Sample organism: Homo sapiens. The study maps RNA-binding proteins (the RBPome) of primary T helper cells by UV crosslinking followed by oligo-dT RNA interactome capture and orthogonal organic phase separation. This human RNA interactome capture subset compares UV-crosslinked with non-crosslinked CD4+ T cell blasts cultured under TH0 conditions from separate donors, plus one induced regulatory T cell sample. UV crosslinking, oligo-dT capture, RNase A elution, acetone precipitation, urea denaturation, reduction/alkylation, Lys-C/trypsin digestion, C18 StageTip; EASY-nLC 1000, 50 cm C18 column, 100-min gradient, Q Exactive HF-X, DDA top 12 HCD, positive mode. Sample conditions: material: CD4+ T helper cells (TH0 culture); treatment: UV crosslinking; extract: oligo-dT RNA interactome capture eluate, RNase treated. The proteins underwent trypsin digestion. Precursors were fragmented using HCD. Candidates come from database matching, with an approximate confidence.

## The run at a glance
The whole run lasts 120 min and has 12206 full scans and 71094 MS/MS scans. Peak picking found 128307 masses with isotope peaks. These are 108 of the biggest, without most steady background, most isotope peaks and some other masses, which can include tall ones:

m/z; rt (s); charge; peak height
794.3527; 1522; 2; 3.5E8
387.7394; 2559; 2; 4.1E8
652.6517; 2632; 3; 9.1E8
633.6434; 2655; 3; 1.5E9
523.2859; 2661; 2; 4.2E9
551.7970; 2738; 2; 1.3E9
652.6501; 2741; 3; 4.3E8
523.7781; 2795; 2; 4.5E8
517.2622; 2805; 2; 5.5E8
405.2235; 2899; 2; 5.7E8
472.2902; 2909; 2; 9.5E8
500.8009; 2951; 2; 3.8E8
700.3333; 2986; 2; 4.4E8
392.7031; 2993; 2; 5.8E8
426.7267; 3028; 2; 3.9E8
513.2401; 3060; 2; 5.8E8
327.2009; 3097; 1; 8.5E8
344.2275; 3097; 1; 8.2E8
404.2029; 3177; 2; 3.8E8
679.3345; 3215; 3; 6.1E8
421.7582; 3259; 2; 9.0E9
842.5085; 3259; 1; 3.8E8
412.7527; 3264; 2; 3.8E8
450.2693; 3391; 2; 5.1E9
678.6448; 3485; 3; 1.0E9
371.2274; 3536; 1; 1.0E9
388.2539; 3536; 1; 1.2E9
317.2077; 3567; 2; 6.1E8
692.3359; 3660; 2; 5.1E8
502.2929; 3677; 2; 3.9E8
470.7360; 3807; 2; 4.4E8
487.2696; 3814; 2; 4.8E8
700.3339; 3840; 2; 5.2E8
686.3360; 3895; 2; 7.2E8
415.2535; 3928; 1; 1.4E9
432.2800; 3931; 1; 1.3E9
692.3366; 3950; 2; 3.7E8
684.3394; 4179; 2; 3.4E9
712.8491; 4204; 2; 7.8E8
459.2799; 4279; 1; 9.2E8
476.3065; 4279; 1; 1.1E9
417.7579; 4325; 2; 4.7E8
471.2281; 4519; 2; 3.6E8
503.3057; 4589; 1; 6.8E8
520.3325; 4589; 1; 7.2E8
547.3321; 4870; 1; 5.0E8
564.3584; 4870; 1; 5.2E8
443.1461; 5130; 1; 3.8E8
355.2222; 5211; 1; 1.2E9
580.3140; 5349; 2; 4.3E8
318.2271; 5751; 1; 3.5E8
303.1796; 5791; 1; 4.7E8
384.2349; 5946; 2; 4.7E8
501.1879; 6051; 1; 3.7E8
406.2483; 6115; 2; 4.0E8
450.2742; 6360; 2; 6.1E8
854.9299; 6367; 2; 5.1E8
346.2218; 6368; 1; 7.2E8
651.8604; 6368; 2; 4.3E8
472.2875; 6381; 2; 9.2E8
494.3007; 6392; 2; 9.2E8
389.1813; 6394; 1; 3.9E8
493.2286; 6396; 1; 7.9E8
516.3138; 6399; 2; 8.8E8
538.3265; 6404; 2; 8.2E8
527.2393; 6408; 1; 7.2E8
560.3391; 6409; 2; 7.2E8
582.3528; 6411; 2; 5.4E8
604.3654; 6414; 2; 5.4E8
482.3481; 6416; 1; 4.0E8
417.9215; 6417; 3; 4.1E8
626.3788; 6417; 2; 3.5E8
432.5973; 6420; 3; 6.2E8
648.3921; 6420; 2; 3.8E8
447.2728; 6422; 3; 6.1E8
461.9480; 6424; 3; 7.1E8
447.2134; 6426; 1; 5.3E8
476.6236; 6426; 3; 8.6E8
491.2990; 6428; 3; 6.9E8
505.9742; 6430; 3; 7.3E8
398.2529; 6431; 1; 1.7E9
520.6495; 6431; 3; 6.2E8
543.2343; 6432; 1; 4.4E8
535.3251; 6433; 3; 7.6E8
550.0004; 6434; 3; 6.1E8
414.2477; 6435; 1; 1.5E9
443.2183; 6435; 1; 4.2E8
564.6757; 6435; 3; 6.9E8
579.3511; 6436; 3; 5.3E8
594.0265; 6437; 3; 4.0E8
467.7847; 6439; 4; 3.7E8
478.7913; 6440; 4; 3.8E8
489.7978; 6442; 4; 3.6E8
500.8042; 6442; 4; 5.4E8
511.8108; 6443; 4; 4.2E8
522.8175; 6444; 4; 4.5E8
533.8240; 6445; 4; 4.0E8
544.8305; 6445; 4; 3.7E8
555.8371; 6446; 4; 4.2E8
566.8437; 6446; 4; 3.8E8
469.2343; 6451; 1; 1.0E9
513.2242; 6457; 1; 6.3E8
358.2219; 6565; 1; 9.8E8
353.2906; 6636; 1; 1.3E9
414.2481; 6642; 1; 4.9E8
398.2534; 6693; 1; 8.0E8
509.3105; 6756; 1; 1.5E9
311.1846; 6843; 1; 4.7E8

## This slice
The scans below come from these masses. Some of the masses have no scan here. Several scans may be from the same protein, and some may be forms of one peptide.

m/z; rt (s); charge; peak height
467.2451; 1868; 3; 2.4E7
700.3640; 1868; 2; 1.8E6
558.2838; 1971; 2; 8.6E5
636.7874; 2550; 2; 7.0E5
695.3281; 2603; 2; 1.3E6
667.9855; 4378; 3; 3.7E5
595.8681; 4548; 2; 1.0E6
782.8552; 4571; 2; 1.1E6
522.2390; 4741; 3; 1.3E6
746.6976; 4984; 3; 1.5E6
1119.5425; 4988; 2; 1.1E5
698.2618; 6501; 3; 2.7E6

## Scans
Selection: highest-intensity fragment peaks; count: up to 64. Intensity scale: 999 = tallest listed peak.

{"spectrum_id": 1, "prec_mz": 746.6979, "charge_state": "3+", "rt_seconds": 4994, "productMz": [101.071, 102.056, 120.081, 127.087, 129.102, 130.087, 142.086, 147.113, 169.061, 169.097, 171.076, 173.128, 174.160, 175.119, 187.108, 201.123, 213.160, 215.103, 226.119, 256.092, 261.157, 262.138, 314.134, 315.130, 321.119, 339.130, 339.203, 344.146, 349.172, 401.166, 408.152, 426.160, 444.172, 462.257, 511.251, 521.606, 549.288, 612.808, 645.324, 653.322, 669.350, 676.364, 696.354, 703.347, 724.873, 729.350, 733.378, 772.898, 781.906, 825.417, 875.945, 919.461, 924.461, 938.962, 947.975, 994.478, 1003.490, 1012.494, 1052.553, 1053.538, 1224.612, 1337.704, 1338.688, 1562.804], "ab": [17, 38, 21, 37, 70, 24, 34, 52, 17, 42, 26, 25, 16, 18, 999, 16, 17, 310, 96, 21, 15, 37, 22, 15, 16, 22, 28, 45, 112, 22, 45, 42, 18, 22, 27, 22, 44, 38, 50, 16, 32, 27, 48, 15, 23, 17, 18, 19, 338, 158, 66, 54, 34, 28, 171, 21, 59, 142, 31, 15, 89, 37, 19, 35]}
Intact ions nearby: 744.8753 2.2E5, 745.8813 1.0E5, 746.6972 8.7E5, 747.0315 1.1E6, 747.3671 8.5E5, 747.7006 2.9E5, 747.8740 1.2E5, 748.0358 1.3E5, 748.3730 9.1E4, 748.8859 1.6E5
Annotation: 147.113 is y_1 +K, 262.138 is y_2 +D, 349.172 is y_3 +S, 462.257 is y_4 +I, 549.288 is y_5 +S, 696.354 is y_6 +F, 924.461 is y_8 +VE, 1052.553 is y_9 +K, 1224.612 is y_11 +GD, 612.808 is y_11(2+), 1337.704 is y_12 +I, 669.350 is y_12(2+), 733.378 is y_13(2+) +Q, 1562.804 is y_14 +P, 781.906 is y_14(2+), 825.417 is y_15(2+) +S, 875.945 is y_16(2+) +T, 919.461 is y_17(2+) +S, 947.975 is y_18(2+) +G, 1012.494 is y_19(2+) +E, 215.103 is b_2 +DV, 344.146 is b_3 +E, 401.166 is b_4 +G, 129.102 is y_1-H2O, 130.087 is y_1-NH3, 724.873 is y_13-NH3(2+), 772.898 is y_14-H2O(2+), 938.962 is y_18-H2O(2+), 1003.490 is y_19-H2O(2+), 187.108 is a_2, 173.128 is internal SI-CO, 201.123 is internal SI, 226.119 is internal PQ, 339.203 is internal PQI, 511.251 is internal PQIGD, 101.071 is immonium Q, 102.056 is immonium E, 120.081 is immonium F
Suggested sequence: DVEGSTSPQIGDKVEFSISDK
Confidence: high
From: Cold shock domain-containing protein E1 (CSDE1, O75534)

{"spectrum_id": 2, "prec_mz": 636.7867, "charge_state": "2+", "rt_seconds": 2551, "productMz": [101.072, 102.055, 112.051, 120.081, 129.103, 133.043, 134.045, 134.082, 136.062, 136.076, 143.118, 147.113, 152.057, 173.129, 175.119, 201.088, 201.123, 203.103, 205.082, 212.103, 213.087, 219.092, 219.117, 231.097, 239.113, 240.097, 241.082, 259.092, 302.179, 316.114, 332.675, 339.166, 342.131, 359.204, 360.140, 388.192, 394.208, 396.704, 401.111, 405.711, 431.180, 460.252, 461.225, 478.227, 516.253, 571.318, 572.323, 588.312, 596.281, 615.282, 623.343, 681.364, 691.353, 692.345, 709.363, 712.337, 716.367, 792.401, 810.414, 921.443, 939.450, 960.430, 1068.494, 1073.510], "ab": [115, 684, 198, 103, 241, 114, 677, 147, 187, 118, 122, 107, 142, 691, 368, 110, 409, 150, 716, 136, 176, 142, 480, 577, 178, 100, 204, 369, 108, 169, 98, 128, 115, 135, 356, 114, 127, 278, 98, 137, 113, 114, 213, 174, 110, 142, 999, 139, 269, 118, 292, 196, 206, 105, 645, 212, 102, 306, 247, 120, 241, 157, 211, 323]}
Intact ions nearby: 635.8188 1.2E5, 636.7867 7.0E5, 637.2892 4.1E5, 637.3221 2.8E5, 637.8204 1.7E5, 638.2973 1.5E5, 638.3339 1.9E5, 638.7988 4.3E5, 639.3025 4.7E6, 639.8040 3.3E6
Annotation: 134.045 is y_1 +D, 205.082 is y_2 +A, 239.113 is b_2 +TH, 596.281 is b_6, 709.363 is b_7 +I, 810.414 is b_8 +T, 405.711 is b_8(2+), 939.450 is b_9 +E, 1068.494 is b_10 +E, 316.114 is y_3-H2O, 691.353 is b_7-H2O, 692.345 is b_7-NH3, 792.401 is b_8-H2O, 396.704 is b_8-H2O(2+), 921.443 is b_9-H2O, 461.225 is b_9-H2O(2+), 681.364 is a_7, 342.131 is internal TEE-H2O, 360.140 is internal TEE, 431.180 is internal TEEA, 102.055 is immonium E
Suggested sequence: THSVNGITEEAD
Confidence: high
From: Cold shock domain-containing protein E1 (CSDE1, O75534)

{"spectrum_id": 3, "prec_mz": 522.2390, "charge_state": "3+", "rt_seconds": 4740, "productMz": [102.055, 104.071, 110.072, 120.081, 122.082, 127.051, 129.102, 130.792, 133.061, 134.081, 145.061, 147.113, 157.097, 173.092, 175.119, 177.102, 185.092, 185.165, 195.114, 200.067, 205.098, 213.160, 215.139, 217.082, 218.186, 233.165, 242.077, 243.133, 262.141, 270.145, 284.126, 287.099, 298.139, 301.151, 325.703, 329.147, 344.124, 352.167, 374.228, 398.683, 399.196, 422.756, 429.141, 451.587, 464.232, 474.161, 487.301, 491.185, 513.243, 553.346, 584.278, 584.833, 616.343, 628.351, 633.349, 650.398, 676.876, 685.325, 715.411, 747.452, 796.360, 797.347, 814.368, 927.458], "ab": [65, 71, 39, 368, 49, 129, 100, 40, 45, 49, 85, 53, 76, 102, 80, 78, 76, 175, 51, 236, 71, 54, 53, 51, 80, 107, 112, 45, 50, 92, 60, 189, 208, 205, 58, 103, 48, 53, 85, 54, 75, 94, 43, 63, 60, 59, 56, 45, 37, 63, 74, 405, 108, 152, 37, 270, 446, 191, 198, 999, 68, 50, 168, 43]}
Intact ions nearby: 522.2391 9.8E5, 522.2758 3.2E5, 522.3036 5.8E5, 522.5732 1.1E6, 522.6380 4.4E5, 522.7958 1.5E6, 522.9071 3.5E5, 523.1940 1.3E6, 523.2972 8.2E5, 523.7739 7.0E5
Annotation: 147.113 is y_1 +K, 262.141 is y_2 +D, 399.196 is y_3 +H, 513.243 is y_4 +N, 584.278 is y_5 +A, 685.325 is y_6 +T, 814.368 is y_7 +E, 927.458 is y_8 +I, 464.232 is y_8(2+), 287.099 is b_2 +[+57.0215]-DN, 491.185 is b_4 +FG, 129.102 is y_1-H2O, 284.126 is y_5-NH3(2+), 796.360 is y_7-H2O, 797.347 is y_7-NH3, 398.683 is y_7-H2O(2+), 474.161 is b_4-NH3, 145.061 is a_1, 352.167 is internal FGF, 102.055 is immonium E, 110.072 is immonium H, 120.081 is immonium F
Suggested sequence: [+57.0215]-DNFGFIETANHDK
Confidence: low
Other possibilities: D[+57.0215]NFGFIETANHDK - very low
The peaks do not settle the modification site.
From: Cold shock domain-containing protein E1 (CSDE1, O75534), if the peptide is right

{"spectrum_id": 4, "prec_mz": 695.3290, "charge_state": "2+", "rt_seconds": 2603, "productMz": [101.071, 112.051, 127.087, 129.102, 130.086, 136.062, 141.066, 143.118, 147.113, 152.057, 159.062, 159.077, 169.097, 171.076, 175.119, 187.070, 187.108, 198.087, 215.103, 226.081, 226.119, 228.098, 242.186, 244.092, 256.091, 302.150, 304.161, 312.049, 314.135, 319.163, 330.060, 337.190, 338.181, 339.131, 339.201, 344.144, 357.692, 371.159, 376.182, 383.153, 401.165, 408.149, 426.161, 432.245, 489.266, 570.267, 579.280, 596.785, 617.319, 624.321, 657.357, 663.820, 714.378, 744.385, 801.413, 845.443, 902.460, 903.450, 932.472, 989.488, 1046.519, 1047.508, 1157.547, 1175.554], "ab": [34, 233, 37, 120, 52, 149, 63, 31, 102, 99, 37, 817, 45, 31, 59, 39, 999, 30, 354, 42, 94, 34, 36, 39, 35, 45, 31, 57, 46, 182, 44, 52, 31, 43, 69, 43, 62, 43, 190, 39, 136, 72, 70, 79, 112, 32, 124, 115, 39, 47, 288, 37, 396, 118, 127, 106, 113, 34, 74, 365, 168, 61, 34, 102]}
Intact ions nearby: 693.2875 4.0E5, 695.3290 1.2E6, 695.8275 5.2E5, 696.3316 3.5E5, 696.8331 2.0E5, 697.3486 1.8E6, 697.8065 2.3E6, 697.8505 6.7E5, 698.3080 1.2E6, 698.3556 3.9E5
Relative to scan 1, this peptide measures about 848.43 Da lighter. Shared peaks include that scan's b_2, b_3, b_4 and y_1. Moved by the same mass, divided by the ion's charge: that scan's y_11 to 376.182 (y_3 here), y_12 to 489.266 (y_4 here), y_14 to 714.378 (y_6 here), y_14(2+) to 357.692 (y_6(2+) here).
Annotation: 147.113 is y_1 +K, 319.163 is y_2 +D[+57.0215], 376.182 is y_3 +G, 489.266 is y_4 +I, 617.319 is y_5 +Q, 714.378 is y_6 +P, 357.692 is y_6(2+), 801.413 is y_7 +S, 902.460 is y_8 +T, 989.488 is y_9 +S, 1046.519 is y_10 +G, 1175.554 is y_11 +E, 215.103 is b_2 +DV, 344.144 is b_3 +E, 401.165 is b_4 +G, 129.102 is y_1-H2O, 130.086 is y_1-NH3, 1157.547 is y_11-H2O, 579.280 is y_11-H2O(2+), 383.153 is b_4-H2O, 187.108 is a_2, 159.077 is internal EG-CO, 187.070 is internal EG, 226.119 is internal PQ, 339.201 is internal PQI, 101.071 is immonium Q
Suggested sequence: DVEGSTSPQIGD[+57.0215]K
Confidence: fairly high
From: Cold shock domain-containing protein E1 (CSDE1, O75534)

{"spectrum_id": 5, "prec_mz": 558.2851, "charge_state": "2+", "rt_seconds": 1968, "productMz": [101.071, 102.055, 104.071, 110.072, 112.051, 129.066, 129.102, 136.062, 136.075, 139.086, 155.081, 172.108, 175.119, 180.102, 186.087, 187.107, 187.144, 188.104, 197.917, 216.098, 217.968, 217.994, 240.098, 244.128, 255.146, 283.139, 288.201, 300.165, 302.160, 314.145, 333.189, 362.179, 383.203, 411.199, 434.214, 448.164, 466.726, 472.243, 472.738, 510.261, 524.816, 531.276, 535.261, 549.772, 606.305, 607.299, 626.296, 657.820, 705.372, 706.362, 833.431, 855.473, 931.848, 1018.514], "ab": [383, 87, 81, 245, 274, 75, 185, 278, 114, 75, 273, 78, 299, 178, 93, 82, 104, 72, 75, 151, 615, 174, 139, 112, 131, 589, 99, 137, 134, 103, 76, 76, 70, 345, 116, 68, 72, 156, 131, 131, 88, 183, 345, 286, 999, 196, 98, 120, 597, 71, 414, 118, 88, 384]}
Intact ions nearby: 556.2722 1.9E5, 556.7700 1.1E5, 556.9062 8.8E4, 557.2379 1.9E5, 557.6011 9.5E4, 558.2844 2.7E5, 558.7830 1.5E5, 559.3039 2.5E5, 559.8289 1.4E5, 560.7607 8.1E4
Annotation: 175.119 is y_1 +R, 434.214 is y_3 +C[+57.0215]V, 535.261 is y_4 +T, 606.305 is y_5 +A, 705.372 is y_6 +V, 833.431 is y_7 +Q, 1018.514 is y_9 +GQ, 155.081 is b_2 +PG, 283.139 is b_3 +Q, 411.199 is b_4 +Q, 510.261 is b_5 +V, 472.243 is y_8-H2O(2+), 472.738 is y_8-NH3(2+), 255.146 is a_3, 383.203 is a_4, 549.772 is p-NH3(2+), 186.087 is internal GQ, 314.145 is internal GQQ, 101.071 is immonium Q
Suggested sequence: PGQQVATC[+57.0215]VR
Confidence: high
From: Cold shock domain-containing protein E1 (CSDE1, O75534)

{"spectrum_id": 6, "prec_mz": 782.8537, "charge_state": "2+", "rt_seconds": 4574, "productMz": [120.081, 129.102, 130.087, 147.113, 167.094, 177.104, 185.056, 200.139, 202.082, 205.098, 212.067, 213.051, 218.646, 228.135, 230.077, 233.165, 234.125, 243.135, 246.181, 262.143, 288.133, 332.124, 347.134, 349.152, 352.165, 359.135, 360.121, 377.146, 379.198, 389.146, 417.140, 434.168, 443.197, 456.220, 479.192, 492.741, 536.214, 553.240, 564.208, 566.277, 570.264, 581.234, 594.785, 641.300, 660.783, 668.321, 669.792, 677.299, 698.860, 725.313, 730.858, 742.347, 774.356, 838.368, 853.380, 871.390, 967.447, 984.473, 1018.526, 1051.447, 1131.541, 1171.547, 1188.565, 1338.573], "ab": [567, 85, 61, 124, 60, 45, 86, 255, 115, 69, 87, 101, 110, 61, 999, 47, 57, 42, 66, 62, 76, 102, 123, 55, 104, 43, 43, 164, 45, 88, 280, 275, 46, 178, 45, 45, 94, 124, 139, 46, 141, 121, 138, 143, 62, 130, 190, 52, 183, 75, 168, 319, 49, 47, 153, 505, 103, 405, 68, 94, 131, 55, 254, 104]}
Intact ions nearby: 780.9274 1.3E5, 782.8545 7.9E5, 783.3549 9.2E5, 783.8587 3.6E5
Annotation: 147.113 is y_1 +K, 262.143 is y_2 +D, 456.220 is y_3 +H[+57.0215], 570.264 is y_4 +N, 641.300 is y_5 +A, 742.347 is y_6 +T, 871.390 is y_7 +E, 984.473 is y_8 +I, 492.741 is y_8(2+), 1131.541 is y_9 +F, 566.277 is y_9(2+), 1188.565 is y_10 +G, 594.785 is y_10(2+), 668.321 is y_11(2+) +F, 230.077 is b_2 +DN, 377.146 is b_3 +F, 434.168 is b_4 +G, 581.234 is b_5 +F, 129.102 is y_1-H2O, 130.087 is y_1-NH3, 553.240 is y_4-NH3, 853.380 is y_7-H2O, 967.447 is y_8-NH3, 1171.547 is y_10-NH3, 212.067 is b_2-H2O, 213.051 is b_2-NH3, 359.135 is b_3-H2O, 360.121 is b_3-NH3, 417.140 is b_4-NH3, 564.208 is b_5-NH3, 677.299 is b_6-NH3, 202.082 is a_2, 349.152 is a_3, 177.104 is internal FG-CO, 205.098 is internal FG, 243.135 is internal IE, 352.165 is internal FGF, 120.081 is immonium F
Suggested sequence: DNFGFIETANH[+57.0215]DK
Confidence: medium
From: Cold shock domain-containing protein E1 (CSDE1, O75534), if the peptide is right

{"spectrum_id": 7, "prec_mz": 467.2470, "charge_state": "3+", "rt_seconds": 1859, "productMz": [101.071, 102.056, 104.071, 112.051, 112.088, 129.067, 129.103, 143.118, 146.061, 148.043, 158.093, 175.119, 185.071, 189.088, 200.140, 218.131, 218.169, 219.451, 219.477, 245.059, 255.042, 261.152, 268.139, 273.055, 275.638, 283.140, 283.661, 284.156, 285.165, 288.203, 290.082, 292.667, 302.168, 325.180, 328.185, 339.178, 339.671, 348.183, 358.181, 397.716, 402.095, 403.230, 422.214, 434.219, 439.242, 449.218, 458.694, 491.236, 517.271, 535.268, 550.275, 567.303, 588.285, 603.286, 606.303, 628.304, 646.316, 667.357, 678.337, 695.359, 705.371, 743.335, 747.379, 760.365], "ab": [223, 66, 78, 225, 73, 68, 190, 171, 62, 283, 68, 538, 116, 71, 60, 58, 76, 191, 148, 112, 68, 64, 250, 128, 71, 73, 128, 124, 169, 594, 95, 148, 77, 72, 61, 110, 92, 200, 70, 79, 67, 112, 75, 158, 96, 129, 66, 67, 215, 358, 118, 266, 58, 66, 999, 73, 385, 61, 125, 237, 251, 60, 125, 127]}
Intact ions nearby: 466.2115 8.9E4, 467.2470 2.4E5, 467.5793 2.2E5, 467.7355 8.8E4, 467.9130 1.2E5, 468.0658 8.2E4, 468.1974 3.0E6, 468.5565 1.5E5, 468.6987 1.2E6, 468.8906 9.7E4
Against scan 5, the neutral mass is about 284.16 Da heavier. Shared peaks include that scan's y_1, y_3, y_4, y_5 and y_6. Shifted by that mass: scan 5's b_2 to 439.242 (b_4 here), b_3 to 567.303 (b_5 here), b_4 to 695.359 (b_6 here).
Annotation: 175.119 is y_1 +R, 434.219 is y_3 +C[+57.0215]V, 535.268 is y_4 +T, 268.139 is y_4(2+), 606.303 is y_5 +A, 705.371 is y_6 +V, 285.165 is b_2 +QR, 439.242 is b_4 +PG, 567.303 is b_5 +Q, 284.156 is b_5(2+), 695.359 is b_6 +Q, 348.183 is b_6(2+), 397.716 is b_7(2+) +V, 158.093 is y_1-NH3, 588.285 is y_5-H2O, 422.214 is b_4-NH3, 550.275 is b_5-NH3, 275.638 is b_5-NH3(2+), 678.337 is b_6-NH3, 339.178 is b_6-H2O(2+), 339.671 is b_6-NH3(2+), 101.071 is a_1, 283.140 is internal PGQ, 112.088 is immonium R-NH3
Suggested sequence: QRPGQQVATC[+57.0215]VR
Confidence: high
From: Cold shock domain-containing protein E1 (CSDE1, O75534)

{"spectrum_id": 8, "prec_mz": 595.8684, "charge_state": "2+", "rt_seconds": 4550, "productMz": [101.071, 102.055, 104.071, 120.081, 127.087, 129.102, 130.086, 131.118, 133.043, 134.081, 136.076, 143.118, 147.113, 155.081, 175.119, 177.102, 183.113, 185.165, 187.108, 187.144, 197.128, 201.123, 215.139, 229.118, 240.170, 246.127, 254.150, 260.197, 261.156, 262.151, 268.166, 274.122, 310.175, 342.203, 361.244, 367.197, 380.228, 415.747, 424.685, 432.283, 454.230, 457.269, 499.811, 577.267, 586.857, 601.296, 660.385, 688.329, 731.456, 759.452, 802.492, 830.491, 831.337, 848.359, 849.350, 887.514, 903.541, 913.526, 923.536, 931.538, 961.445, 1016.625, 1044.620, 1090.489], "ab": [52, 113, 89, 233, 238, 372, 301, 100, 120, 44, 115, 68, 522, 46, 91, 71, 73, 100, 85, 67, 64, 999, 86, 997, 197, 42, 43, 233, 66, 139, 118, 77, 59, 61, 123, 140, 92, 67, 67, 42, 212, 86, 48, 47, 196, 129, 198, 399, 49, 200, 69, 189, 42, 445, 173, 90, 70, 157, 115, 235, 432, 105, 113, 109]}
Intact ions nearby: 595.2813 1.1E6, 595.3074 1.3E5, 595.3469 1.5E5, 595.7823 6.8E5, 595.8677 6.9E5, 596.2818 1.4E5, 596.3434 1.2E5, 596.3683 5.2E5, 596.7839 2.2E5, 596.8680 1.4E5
Annotation: 147.113 is y_1 +K, 260.197 is y_2 +L, 361.244 is y_3 +T, 432.283 is y_4 +A, 660.385 is b_5, 759.452 is b_6 +V, 380.228 is b_6(2+), 830.491 is b_7 +A, 415.747 is b_7(2+), 931.538 is b_8 +T, 1044.620 is b_9 +L, 129.102 is y_1-H2O, 130.086 is y_1-NH3, 913.526 is b_8-H2O, 457.269 is b_8-H2O(2+), 731.456 is a_6, 802.492 is a_7, 903.541 is a_8, 1016.625 is a_9, 586.857 is p-H2O(2+), 136.076 is immonium Y
Suggested sequence: [+57.0215]-RLLGYVATLK
Confidence: very low
From: Cold shock domain-containing protein E1 (CSDE1, O75534), if the peptide is right

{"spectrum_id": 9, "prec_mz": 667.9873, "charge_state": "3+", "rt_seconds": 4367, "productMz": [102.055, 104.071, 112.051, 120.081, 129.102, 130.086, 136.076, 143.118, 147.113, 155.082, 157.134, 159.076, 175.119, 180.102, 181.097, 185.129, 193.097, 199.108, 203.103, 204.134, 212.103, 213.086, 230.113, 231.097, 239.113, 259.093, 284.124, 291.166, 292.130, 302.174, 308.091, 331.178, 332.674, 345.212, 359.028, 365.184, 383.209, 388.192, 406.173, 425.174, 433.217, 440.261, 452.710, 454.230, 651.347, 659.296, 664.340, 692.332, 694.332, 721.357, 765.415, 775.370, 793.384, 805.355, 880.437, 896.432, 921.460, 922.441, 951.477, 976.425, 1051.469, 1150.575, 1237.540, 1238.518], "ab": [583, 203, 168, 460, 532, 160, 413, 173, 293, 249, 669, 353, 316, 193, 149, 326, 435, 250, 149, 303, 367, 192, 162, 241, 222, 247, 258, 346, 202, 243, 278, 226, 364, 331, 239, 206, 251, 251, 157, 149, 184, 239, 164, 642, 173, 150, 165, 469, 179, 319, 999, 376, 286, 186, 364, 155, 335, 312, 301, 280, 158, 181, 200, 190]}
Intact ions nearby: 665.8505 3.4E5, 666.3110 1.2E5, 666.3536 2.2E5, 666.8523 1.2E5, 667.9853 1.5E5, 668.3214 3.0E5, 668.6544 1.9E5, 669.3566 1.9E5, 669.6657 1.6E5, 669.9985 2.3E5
Annotation: 147.113 is y_1 +K, 204.134 is y_2 +G, 291.166 is y_3 +S, 454.230 is y_4 +Y, 765.415 is y_7 +PTI, 383.209 is y_7(2+), 880.437 is y_8 +D, 951.477 is y_9 +A, 239.113 is b_2 +TH, 692.332 is b_7, 793.384 is b_8 +T, 1051.469 is b_10 +EE, 1237.540 is b_12 +AD, 129.102 is y_1-H2O, 130.086 is y_1-NH3, 775.370 is b_8-H2O, 388.192 is b_8-H2O(2+), 452.710 is b_9-H2O(2+), 664.340 is a_7, 284.124 is internal SVN[-17.0265], 102.055 is immonium E, 136.076 is immonium Y
Suggested sequence: THSVN[-17.0265]GITEEADPTIYSGK
Confidence: medium
From: Cold shock domain-containing protein E1 (CSDE1, O75534), if the peptide is right

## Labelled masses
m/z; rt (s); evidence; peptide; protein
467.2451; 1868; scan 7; QRPGQQVATC[+57.0215]VR; CSDE1
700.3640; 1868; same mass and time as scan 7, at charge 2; QRPGQQVATC[+57.0215]VR; CSDE1
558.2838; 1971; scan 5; PGQQVATC[+57.0215]VR; CSDE1
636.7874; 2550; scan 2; THSVNGITEEAD; CSDE1
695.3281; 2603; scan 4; DVEGSTSPQIGD[+57.0215]K; CSDE1
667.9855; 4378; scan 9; THSVN[-17.0265]GITEEADPTIYSGK (uncertain); CSDE1, if the peptide is right
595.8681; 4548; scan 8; [+57.0215]-RLLGYVATLK (only a guess); CSDE1, if the peptide is right
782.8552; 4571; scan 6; DNFGFIETANH[+57.0215]DK (uncertain); CSDE1, if the peptide is right
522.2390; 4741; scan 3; [+57.0215]-DNFGFIETANHDK (uncertain); CSDE1, if the peptide is right
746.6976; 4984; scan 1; DVEGSTSPQIGDKVEFSISDK; CSDE1
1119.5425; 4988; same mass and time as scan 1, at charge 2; DVEGSTSPQIGDKVEFSISDK; CSDE1
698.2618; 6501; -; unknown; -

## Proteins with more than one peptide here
- Scans 1, 2, 4, 5 and 7: 5 peptides of Cold shock domain-containing protein E1 (CSDE1, O75534). These scans cover residues 476-508 and 582-593 of its 798 residues. Scans 3, 6, 8 and 9 may belong here too.